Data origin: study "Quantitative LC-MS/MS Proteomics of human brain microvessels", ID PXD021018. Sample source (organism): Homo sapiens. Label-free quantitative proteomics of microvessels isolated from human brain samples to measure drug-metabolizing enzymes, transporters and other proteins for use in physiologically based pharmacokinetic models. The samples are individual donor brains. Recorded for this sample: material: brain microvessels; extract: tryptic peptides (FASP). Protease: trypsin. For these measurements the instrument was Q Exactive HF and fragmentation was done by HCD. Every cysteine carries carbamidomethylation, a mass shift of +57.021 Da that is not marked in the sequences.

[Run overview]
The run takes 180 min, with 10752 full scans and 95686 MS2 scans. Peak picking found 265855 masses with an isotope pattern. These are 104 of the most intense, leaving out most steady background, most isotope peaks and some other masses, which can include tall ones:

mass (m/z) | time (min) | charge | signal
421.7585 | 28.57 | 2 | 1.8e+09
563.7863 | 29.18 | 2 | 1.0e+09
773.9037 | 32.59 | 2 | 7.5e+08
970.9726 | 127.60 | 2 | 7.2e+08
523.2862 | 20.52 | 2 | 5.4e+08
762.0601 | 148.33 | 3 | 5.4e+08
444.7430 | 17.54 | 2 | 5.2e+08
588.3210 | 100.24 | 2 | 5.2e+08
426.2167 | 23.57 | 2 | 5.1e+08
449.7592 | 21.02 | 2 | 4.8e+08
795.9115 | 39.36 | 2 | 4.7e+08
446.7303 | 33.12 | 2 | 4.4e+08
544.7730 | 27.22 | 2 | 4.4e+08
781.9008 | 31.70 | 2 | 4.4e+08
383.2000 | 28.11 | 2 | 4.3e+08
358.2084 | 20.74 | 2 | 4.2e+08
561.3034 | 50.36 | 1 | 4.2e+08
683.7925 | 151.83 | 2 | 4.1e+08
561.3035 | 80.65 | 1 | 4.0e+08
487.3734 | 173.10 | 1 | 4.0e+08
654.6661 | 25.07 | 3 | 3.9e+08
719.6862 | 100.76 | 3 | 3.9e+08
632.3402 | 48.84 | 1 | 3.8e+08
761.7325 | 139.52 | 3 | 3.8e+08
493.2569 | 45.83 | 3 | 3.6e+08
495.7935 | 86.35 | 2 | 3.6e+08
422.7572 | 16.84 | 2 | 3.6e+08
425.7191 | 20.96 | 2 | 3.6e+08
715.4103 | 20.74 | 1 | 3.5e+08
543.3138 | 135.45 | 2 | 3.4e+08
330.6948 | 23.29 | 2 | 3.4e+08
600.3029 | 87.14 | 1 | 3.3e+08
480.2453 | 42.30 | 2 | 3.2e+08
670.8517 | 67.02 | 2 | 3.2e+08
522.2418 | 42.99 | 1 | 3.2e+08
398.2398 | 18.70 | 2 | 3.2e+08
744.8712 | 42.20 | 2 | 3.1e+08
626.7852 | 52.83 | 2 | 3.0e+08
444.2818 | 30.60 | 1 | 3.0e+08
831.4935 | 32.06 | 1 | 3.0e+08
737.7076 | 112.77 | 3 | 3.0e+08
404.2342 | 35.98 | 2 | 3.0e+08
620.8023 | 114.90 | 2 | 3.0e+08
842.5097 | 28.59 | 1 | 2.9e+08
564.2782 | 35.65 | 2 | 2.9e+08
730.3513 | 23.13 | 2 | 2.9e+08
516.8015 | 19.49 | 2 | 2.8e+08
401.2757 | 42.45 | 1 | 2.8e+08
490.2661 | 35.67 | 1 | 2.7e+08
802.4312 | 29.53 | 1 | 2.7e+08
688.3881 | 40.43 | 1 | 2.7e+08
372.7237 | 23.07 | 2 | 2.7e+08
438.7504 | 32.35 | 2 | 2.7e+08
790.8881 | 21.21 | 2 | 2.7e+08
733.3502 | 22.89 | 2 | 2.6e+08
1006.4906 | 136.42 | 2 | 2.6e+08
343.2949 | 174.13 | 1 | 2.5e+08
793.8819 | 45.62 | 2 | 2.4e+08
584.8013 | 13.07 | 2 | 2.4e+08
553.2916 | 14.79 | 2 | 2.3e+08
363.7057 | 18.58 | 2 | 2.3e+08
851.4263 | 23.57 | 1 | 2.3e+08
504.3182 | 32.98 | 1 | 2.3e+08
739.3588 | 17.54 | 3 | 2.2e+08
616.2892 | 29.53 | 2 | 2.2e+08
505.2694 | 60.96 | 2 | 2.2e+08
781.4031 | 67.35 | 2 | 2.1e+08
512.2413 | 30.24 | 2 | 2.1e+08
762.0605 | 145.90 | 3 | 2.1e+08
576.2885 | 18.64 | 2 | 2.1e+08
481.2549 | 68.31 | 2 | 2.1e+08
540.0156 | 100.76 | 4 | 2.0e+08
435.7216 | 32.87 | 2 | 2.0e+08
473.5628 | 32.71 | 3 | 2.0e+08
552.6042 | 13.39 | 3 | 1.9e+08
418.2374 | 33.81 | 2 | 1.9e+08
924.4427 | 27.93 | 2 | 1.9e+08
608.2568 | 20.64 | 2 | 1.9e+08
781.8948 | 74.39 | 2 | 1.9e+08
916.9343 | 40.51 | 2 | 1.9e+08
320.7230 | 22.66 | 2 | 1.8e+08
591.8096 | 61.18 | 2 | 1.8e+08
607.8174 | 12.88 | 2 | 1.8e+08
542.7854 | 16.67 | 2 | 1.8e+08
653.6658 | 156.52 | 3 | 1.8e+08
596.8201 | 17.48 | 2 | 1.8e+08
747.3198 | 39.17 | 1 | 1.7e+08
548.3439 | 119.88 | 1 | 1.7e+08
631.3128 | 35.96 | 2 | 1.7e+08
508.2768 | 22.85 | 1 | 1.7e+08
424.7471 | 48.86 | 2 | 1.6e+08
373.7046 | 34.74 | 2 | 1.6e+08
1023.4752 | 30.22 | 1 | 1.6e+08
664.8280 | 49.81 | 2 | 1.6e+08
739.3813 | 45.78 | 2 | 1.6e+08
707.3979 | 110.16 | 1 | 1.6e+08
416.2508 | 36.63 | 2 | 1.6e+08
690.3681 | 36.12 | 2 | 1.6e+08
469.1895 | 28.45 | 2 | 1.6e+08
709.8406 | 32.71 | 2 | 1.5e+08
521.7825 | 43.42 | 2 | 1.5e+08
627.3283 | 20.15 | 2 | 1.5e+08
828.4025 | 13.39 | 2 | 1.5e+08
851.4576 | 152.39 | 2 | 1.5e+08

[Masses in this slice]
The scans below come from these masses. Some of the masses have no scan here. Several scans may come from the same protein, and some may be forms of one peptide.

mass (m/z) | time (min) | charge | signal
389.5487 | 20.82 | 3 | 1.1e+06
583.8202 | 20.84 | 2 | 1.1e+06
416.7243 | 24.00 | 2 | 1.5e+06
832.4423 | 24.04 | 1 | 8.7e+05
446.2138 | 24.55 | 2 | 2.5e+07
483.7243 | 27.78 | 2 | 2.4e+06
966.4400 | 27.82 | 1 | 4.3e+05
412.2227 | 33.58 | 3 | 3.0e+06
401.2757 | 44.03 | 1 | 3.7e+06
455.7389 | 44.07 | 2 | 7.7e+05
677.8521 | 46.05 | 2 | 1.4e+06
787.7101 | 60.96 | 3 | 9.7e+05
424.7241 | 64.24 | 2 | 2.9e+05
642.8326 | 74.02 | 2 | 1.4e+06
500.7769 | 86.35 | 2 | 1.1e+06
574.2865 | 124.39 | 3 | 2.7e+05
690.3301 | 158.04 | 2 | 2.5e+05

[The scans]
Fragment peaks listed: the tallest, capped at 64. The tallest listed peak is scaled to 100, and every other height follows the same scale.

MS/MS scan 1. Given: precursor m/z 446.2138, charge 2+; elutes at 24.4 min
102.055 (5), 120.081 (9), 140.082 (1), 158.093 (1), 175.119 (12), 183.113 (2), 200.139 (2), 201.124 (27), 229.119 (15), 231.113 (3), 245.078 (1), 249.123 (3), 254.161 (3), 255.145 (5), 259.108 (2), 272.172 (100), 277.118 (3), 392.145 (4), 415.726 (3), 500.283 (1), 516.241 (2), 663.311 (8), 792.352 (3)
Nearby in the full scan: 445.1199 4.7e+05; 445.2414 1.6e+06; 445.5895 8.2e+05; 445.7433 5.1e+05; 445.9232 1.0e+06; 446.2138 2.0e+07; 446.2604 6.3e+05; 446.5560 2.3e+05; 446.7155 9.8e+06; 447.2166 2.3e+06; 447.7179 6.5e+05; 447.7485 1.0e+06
Peak identities: 175.119 (y1+) | 272.172 (y2+) | 516.241 (y4+) | 663.311 (y5+) | 792.352 (y6+) | 229.119 (b2+) | 158.093 (y1-NH3+) | 254.161 (y2-H2O+) | 255.145 (y2-NH3+) | 201.124 (a2+) | 245.078 (ED internal) | 249.123 (EF-CO internal) | 259.108 (EF-H2O internal) | 277.118 (EF internal) | 392.145 (FED internal) | 102.055 (E immonium) | 120.081 (F immonium)
Top candidate: VEFEDPR
Estimated probability: 99%

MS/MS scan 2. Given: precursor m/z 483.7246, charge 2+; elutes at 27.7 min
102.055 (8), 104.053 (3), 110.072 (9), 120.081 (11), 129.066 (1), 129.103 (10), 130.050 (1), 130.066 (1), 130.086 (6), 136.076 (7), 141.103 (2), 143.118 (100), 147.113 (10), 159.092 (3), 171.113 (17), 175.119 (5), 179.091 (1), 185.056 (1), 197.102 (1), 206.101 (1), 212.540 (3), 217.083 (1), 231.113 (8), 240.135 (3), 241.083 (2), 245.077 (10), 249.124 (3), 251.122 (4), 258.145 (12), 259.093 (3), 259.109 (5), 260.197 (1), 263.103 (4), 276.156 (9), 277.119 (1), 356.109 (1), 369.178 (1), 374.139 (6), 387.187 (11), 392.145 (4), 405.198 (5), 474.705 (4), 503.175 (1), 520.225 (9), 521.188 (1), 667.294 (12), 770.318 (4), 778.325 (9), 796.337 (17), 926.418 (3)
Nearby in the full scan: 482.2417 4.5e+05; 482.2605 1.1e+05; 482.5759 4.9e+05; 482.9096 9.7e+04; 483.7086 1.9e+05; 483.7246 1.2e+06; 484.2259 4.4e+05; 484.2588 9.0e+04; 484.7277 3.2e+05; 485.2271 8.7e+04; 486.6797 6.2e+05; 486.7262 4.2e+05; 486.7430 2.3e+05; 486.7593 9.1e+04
Peak identities: 147.113 (y1+) | 276.156 (y2+) | 405.198 (y3+) | 520.225 (y4+) | 667.294 (y5+) | 796.337 (y6+) | 171.113 (b2+) | 129.103 (y1-H2O+) | 130.086 (y1-NH3+) | 258.145 (y2-H2O+) | 387.187 (y3-H2O+) | 778.325 (y6-H2O+) | 143.118 (a2+) | 217.083 (DE-CO internal) | 241.083 (EE-H2O internal) | 245.077 (DE internal) | 249.124 (EF-CO internal) | 259.093 (EE internal) | 259.109 (EF-H2O internal) | 263.103 (FD internal) | 277.119 (EF internal) | 392.145 (EFD internal) | 521.188 (EFDE internal) | 102.055 (E immonium) | 120.081 (F immonium)
Top candidate: GIEFDEEK
Estimated probability: 99%

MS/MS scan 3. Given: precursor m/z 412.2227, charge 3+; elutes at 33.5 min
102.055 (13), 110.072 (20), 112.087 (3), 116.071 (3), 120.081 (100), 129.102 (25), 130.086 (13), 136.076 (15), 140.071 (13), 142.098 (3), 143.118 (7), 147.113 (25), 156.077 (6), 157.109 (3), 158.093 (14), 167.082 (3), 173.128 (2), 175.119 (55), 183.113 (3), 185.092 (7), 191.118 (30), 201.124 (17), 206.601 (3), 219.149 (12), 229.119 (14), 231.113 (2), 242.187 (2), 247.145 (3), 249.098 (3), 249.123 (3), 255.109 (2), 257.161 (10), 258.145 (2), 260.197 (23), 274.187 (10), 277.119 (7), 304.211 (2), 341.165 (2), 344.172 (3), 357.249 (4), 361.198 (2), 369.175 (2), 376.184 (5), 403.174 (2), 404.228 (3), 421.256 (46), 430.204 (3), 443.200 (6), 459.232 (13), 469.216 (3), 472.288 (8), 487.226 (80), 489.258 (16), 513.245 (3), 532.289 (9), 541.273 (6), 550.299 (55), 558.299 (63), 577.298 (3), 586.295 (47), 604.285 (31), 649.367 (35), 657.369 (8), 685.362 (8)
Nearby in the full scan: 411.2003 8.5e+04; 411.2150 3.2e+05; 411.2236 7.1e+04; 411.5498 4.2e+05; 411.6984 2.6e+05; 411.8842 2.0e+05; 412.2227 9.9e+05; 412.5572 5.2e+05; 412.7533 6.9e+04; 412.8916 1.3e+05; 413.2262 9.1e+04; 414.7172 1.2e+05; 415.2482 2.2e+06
Peak identities: 175.119 (y1+) | 274.187 (y2+) | 421.256 (y3+) | 550.299 (y4+) | 649.367 (y5+) | 430.204 (b4+) | 487.226 (b5+) | 586.295 (b6+) | 685.362 (b7+) | 157.109 (y1-H2O+) | 158.093 (y1-NH3+) | 257.161 (y2-NH3+) | 404.228 (y3-NH3+) | 532.289 (y4-H2O+) | 255.109 (b2-NH3+) | 156.077 (b3-H2O++) | 206.601 (b4-H2O++) | 469.216 (b5-H2O+) | 459.232 (a5+) | 558.299 (a6+) | 657.369 (a7+) | 201.124 (VE-CO internal) | 219.149 (FV-CO internal) | 229.119 (VE internal) | 247.145 (FV internal) | 249.123 (EF-CO internal) | 258.145 (TGV internal) | 277.119 (EF internal) | 376.184 (VEF internal) | 102.055 (E immonium) | 112.087 (R-NH3 immonium) | 120.081 (F immonium)
Top candidate: RDGTGVVEFVR
Estimated probability: 99%

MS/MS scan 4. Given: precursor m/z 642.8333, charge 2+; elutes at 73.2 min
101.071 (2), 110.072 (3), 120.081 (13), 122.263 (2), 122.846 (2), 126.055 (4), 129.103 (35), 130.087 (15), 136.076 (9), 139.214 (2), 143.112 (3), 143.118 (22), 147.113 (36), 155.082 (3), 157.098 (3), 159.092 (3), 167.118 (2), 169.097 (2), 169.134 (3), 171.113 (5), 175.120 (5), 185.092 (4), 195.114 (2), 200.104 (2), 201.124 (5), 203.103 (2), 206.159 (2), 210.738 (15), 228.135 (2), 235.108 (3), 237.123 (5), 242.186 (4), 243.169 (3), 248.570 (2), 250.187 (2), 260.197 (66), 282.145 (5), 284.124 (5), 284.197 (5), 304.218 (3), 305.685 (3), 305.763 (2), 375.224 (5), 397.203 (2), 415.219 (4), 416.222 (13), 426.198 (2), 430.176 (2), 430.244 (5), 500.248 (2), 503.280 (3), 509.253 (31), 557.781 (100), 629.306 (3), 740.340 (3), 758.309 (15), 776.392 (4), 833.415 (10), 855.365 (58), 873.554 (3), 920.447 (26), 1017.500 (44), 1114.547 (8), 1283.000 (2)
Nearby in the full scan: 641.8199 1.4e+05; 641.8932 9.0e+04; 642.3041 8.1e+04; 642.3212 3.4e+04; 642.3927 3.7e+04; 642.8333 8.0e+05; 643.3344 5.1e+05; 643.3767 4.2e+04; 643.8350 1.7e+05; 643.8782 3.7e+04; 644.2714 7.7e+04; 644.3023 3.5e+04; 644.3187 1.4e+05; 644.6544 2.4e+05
Peak identities: 147.113 (y1+) | 260.197 (y2+) | 375.224 (y3+) | 503.280 (y4+) | 776.392 (y6+) | 833.415 (y7+) | 920.447 (y8+) | 1017.500 (y9+) | 509.253 (y9++) | 1114.547 (y10+) | 557.781 (y10++) | 171.113 (b2+) | 129.103 (y1-H2O+) | 130.087 (y1-NH3+) | 242.186 (y2-H2O+) | 243.169 (y2-NH3+) | 500.248 (y9-H2O++) | 143.118 (a2+) | 157.098 (PS-CO internal) | 167.118 (PP-CO internal) | 185.092 (PS internal) | 195.114 (PP internal) | 282.145 (PPS internal) | 426.198 (PPSGS internal) | 430.176 (WQD internal) | 101.071 (Q immonium) | 159.092 (W immonium)
Top candidate: GLPPSGSWQDLK
Estimated probability: 99%

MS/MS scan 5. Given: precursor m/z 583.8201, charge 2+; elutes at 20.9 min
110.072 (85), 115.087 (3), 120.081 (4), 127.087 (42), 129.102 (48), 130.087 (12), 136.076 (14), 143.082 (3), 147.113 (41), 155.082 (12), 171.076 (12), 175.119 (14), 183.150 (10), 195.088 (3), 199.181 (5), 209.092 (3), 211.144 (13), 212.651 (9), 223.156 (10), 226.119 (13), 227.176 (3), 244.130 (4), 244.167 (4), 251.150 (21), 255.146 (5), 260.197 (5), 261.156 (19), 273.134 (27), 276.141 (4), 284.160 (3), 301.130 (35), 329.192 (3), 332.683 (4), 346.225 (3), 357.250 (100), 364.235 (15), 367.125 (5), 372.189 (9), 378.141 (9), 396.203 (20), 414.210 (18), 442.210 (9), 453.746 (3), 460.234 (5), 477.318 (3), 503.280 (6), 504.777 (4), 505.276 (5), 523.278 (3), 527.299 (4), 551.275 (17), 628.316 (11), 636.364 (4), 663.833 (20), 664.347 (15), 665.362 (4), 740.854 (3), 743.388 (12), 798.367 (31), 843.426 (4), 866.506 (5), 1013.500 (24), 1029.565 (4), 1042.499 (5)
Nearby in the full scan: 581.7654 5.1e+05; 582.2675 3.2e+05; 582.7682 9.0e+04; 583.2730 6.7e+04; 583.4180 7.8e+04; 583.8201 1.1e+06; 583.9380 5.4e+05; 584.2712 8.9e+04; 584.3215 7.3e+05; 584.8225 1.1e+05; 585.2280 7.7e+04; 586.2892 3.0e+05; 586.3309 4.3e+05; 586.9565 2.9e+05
Peak identities: 147.113 (y1+) | 261.156 (y2+) | 503.280 (y4+) | 866.506 (y7+) | 1029.565 (y8+) | 301.130 (b2+) | 414.210 (b3+) | 551.275 (b4+) | 276.141 (b4++) | 664.347 (b5+) | 332.683 (b5++) | 453.746 (b7++) | 129.102 (y1-H2O+) | 130.087 (y1-NH3+) | 244.130 (y2-NH3+) | 372.189 (y3-H2O+) | 396.203 (b3-H2O+) | 273.134 (a2+) | 523.278 (a4+) | 636.364 (a5+) | 364.235 (LHI internal) | 477.318 (LHII internal) | 527.299 (YLHI internal) | 110.072 (H immonium) | 136.076 (Y immonium)
Top candidate: HYLHIIENK
Estimated probability: 99%

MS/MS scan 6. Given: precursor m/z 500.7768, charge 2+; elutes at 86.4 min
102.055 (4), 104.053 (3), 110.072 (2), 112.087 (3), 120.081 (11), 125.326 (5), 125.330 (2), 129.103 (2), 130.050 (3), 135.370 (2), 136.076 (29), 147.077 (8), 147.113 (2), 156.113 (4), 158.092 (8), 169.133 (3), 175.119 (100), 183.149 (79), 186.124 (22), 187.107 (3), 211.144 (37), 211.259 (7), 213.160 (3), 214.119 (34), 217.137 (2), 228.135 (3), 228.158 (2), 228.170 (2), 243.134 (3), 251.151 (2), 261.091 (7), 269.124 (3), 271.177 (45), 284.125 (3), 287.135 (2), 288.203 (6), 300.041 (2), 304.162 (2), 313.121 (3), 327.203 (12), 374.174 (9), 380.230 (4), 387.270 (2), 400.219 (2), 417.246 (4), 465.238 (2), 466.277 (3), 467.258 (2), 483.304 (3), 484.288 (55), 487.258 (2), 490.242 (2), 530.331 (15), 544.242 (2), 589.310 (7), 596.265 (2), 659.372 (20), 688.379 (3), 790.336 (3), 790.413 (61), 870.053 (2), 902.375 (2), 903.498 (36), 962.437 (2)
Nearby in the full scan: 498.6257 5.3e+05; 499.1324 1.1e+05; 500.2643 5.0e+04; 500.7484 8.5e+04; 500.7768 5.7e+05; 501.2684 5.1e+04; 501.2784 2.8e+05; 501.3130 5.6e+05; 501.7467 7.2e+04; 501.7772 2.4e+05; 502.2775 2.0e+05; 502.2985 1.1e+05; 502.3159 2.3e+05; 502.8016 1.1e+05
Peak identities: 175.119 (y1+) | 304.162 (y2+) | 417.246 (y3+) | 530.331 (y4+) | 659.372 (y5+) | 790.413 (y6+) | 903.498 (y7+) | 211.144 (b2+) | 158.092 (y1-NH3+) | 287.135 (y2-NH3+) | 400.219 (y3-NH3+) | 183.149 (a2+) | 243.134 (EL internal) | 261.091 (ME internal) | 374.174 (LME internal) | 487.258 (LMEL internal) | 102.055 (E immonium) | 104.053 (M immonium) | 112.087 (R-NH3 immonium)
Top candidate: PLMELIER
Estimated probability: 99%

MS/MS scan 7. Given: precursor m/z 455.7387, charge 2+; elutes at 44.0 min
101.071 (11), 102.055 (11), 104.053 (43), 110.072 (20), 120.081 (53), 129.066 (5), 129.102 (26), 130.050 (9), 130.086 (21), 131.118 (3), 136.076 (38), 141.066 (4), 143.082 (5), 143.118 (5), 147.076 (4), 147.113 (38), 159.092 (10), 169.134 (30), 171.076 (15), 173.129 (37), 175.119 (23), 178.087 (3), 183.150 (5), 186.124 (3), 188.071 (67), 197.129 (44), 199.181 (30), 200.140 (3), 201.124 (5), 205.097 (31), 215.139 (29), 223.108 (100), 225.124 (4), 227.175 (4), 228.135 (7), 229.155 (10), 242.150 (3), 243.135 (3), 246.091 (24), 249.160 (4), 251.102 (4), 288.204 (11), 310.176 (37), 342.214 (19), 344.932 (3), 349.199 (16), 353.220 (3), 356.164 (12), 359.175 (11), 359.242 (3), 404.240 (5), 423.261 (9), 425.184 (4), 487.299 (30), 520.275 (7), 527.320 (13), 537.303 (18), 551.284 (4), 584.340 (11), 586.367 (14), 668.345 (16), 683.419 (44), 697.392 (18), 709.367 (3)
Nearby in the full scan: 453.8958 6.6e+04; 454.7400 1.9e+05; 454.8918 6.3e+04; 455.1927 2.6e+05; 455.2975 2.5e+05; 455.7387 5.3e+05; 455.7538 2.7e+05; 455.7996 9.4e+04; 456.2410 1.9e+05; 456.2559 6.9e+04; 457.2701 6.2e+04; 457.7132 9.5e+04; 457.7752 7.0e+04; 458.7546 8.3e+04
Peak identities: 147.113 (y1+) | 310.176 (y2+) | 423.261 (y3+) | 537.303 (y4+) | 668.345 (y5+) | 243.135 (b2+) | 129.102 (y1-H2O+) | 130.086 (y1-NH3+) | 520.275 (y4-NH3+) | 225.124 (b2-H2O+) | 356.164 (b3-H2O+) | 102.055 (a1+) | 215.139 (a2+) | 359.175 (LMN internal) | 104.053 (M immonium) | 136.076 (Y immonium)
Top candidate: ELMNIYK
Estimated probability: 99%

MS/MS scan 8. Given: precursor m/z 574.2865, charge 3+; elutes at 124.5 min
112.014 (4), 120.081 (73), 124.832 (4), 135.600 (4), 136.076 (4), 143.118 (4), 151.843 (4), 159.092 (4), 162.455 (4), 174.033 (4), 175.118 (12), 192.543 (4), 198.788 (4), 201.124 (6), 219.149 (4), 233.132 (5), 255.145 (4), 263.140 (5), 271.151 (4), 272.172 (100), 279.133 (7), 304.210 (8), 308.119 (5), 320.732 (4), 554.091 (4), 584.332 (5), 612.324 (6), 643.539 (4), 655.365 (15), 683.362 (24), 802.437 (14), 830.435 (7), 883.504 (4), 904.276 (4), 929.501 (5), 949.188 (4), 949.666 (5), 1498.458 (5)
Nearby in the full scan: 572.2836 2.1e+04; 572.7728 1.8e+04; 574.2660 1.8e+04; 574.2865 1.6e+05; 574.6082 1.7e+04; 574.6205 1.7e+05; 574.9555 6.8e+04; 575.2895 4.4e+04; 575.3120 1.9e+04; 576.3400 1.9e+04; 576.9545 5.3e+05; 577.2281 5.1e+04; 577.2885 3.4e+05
Peak identities: 175.118 (y1+) | 272.172 (y2+) | 271.151 (b3+) | 233.132 (b5++) | 612.324 (b6+) | 683.362 (b7+) | 830.435 (b8+) | 929.501 (b9+) | 255.145 (y2-NH3+) | 584.332 (a6+) | 655.365 (a7+) | 802.437 (a8+) | 120.081 (F immonium)
Top candidate: RGGPPFAFVEFEDPR
Estimated probability: 99%

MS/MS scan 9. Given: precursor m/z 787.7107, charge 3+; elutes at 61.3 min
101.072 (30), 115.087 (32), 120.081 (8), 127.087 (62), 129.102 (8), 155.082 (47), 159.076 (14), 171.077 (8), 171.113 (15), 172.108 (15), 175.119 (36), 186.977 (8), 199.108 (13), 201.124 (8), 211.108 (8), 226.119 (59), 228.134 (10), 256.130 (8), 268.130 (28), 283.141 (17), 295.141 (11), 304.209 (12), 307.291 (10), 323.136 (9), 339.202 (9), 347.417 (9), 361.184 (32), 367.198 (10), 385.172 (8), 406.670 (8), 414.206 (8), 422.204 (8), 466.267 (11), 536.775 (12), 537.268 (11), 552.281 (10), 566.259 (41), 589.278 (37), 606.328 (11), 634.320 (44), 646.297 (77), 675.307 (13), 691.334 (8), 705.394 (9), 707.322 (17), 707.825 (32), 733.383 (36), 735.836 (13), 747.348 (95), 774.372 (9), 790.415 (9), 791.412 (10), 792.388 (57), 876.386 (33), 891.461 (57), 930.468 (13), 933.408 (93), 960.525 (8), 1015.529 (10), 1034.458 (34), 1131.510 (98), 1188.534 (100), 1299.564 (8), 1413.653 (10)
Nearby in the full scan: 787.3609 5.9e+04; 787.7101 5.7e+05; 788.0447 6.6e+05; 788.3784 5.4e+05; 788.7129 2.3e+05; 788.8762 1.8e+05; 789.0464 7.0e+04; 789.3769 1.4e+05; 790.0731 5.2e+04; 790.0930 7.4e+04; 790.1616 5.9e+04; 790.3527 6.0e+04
Peak identities: 175.119 (y1+) | 361.184 (y3+) | 589.278 (y5+) | 295.141 (y5++) | 646.297 (y6+) | 747.348 (y7+) | 876.386 (y8+) | 933.408 (y9+) | 1034.458 (y10+) | 1131.510 (y11+) | 566.259 (y11++) | 1188.534 (y12+) | 1413.653 (y14+) | 707.322 (y14++) | 735.836 (y15++) | 159.076 (b2+) | 256.130 (b3+) | 792.388 (b9+) | 891.461 (b10+) | 1299.564 (y13-NH3+) | 675.307 (b8-H2O+) | 774.372 (b9-H2O+) | 930.468 (b11-H2O+) | 228.134 (a3+) | 127.087 (GP-CO internal) | 155.082 (GP internal) | 171.077 (P(+15.99)G internal) | 171.113 (PT-CO internal) | 199.108 (PT internal) | 211.108 (PP(+15.99) internal) | 226.119 (PQ internal) | 268.130 (GPP(+15.99) internal) | 283.141 (GPQ internal) | 367.198 (PP(+15.99)GV internal) | 385.172 (PTGE internal) | 466.267 (PP(+15.99)GVV internal) | 537.268 (P(+15.99)GPP(+15.99)GV internal) | 101.072 (Q immonium)
Top candidate: TGPP(+15.99)GPP(+15.99)GVVGPQGPTGETGPMGER
Estimated probability: 60%
Other candidates: another sequence or form [40%]

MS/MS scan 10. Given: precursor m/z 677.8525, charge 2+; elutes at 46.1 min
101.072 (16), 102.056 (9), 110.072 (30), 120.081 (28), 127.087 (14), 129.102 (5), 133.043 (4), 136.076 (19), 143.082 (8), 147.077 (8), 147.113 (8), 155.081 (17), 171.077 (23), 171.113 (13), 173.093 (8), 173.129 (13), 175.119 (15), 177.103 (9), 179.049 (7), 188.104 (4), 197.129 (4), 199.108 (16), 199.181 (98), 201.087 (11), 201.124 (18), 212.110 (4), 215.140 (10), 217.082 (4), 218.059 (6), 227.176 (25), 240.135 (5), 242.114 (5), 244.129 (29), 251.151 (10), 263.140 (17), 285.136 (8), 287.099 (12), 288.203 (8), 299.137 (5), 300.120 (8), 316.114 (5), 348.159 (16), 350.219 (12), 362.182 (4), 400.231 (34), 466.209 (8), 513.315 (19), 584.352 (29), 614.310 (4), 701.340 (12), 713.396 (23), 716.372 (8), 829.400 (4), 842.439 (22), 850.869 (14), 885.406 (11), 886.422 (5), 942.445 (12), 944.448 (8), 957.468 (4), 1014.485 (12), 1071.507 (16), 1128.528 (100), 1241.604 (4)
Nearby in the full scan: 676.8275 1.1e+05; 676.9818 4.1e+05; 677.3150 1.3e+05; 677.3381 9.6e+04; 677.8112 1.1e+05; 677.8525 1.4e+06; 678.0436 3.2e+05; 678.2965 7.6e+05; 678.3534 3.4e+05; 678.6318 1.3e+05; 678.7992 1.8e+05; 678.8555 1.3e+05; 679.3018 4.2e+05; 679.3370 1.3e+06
Peak identities: 147.077 (y1+) | 244.129 (y2+) | 400.231 (y3+) | 513.315 (y4+) | 584.352 (y5+) | 713.396 (y6+) | 842.439 (y7+) | 957.468 (y8+) | 1014.485 (y9+) | 1071.507 (y10+) | 1128.528 (y11+) | 1241.604 (y12+) | 227.176 (b2+) | 199.181 (a2+) | 171.113 (LG internal) | 173.093 (EA-CO internal) | 201.087 (EA internal) | 287.099 (GGGD internal) | 101.072 (Q immonium) | 102.056 (E immonium)
Top candidate: LLGGGDEEAIRPQ
Estimated probability: 99%

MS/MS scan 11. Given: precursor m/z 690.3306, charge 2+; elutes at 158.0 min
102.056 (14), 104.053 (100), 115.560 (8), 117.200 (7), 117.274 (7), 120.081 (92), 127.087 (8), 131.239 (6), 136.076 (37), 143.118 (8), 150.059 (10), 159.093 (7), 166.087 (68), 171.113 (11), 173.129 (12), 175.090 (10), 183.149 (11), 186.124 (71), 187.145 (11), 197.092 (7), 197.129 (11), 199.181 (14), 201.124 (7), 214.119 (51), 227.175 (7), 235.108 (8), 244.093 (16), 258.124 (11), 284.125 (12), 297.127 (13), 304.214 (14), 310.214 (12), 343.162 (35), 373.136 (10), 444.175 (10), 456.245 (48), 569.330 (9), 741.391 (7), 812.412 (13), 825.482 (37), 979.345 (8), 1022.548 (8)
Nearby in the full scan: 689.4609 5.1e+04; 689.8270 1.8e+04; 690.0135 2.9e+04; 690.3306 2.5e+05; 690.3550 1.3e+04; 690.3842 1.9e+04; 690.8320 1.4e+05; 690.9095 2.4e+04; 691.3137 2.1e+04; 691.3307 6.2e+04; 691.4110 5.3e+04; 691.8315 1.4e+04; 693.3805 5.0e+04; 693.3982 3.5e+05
Peak identities: 166.087 (y1+) | 297.127 (y2+) | 214.119 (b2+) | 343.162 (b3+) | 456.245 (b4+) | 569.330 (b5+) | 812.412 (b7+) | 197.092 (b2-NH3+) | 186.124 (a2+) | 199.181 (LI-CO internal) | 227.175 (LI internal) | 244.093 (NE internal) | 373.136 (NEE internal) | 444.175 (NEEA internal) | 102.056 (E immonium) | 104.053 (M immonium) | 120.081 (F immonium)
Top candidate: NVELINEEAAMF
Estimated probability: 99%

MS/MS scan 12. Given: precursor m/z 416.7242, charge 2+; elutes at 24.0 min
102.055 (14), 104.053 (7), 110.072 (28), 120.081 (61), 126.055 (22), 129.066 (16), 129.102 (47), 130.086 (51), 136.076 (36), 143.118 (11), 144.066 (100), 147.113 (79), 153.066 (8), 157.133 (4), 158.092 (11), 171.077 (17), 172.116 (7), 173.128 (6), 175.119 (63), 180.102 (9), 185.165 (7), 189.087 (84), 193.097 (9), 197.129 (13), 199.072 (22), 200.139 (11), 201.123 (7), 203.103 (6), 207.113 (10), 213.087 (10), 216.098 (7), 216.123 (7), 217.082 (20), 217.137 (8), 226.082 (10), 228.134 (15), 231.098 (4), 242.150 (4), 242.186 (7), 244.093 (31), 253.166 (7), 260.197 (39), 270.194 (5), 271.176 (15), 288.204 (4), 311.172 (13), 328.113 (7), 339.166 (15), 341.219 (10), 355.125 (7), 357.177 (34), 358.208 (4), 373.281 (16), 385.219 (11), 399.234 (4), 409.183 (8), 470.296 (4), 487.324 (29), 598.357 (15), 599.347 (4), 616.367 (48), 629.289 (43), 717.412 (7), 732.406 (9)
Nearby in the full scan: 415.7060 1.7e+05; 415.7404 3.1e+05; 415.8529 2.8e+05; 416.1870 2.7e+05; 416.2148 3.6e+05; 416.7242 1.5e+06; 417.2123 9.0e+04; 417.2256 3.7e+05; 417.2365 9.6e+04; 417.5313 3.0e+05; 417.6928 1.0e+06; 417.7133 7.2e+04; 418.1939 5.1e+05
Peak identities: 147.113 (y1+) | 260.197 (y2+) | 373.281 (y3+) | 487.324 (y4+) | 616.367 (y5+) | 717.412 (y6+) | 217.082 (b2+) | 129.102 (y1-H2O+) | 130.086 (y1-NH3+) | 242.186 (y2-H2O+) | 470.296 (y4-NH3+) | 598.357 (y5-H2O+) | 199.072 (b2-H2O+) | 328.113 (b3-H2O+) | 189.087 (a2+) | 339.166 (ENL-H2O internal) | 341.219 (NLL internal) | 357.177 (ENL internal) | 102.055 (E immonium)
Top candidate: DTENLLK
Estimated probability: 99%

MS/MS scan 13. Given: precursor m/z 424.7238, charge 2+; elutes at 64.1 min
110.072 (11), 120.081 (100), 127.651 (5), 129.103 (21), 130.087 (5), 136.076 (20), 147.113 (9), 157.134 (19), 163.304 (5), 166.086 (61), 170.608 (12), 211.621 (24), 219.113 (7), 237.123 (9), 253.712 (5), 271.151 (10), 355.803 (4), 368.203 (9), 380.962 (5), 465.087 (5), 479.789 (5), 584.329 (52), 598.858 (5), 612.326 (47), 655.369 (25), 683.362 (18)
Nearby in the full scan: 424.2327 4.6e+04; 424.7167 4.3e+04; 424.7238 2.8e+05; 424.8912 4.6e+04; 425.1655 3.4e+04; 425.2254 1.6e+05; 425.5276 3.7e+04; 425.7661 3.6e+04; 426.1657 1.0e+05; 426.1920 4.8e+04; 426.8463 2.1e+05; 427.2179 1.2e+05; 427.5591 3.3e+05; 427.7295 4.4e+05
Compared with scan 8, this peptide measures about 872.40 Da lighter. The peaks in common include that scan's b3+, b6+ and b7+.
Peak identities: 166.086 (y1+) | 237.123 (y2+) | 271.151 (b3+) | 368.203 (b4+) | 612.326 (b6+) | 683.362 (b7+) | 219.113 (y2-H2O+) | 584.329 (a6+) | 655.369 (a7+) | 120.081 (F immonium)
Top candidate: RGGPPFAF
Estimated probability: 98%

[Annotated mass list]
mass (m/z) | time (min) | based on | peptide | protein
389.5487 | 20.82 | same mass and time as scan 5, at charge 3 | HYLHIIENK | FARSB
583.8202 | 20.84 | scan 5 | HYLHIIENK | FARSB
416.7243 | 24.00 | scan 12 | DTENLLK | DDOST
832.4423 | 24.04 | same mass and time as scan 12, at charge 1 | DTENLLK | DDOST
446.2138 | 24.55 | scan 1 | VEFEDPR | SRSF1 (or a close relative)
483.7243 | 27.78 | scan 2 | GIEFDEEK | DDOST
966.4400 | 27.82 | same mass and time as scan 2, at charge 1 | GIEFDEEK | DDOST
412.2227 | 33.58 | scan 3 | RDGTGVVEFVR | SRSF1
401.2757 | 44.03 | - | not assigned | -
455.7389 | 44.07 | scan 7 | ELMNIYK | FARSB
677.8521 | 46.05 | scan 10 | LLGGGDEEAIRPQ | ECE1
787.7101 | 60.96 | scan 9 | TGPP(+15.99)GPP(+15.99)GVVGPQGPTGETGPMGER (uncertain) | COL5A1, if the peptide is right
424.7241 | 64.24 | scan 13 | RGGPPFAF | SRSF1
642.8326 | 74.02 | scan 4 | GLPPSGSWQDLK | SRSF1 (or a close relative)
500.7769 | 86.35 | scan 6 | PLMELIER | ECE1
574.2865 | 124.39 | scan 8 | RGGPPFAFVEFEDPR | SRSF1
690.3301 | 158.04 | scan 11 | NVELINEEAAMF | KPNA6

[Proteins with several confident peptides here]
- Scans 1, 3, 4, 8 and 13: 5 peptides of Serine/arginine-rich splicing factor 1 (SRSF1, Q07955). These scans cover residues 51-65, 127-138 and 154-164 of its 248 residues. 2 of the peptides could also come from a close relative.
- Scans 2 and 12: 2 peptides of Dolichyl-diphosphooligosaccharide--protein glycosyltransferase 48 kDa subunit (DDOST, P39656). These scans cover residues 146-153 and 176-182 of its 456 residues.
- Scans 5 and 7: 2 peptides of Phenylalanine--tRNA ligase beta subunit (FARSB, Q9NSD9). These scans cover residues 196-202 and 209-217 of its 589 residues.
- Scans 6 and 10: 2 peptides of Endothelin-converting enzyme 1 (ECE1, P42892). These scans cover residues 198-205 and 291-303 of its 770 residues.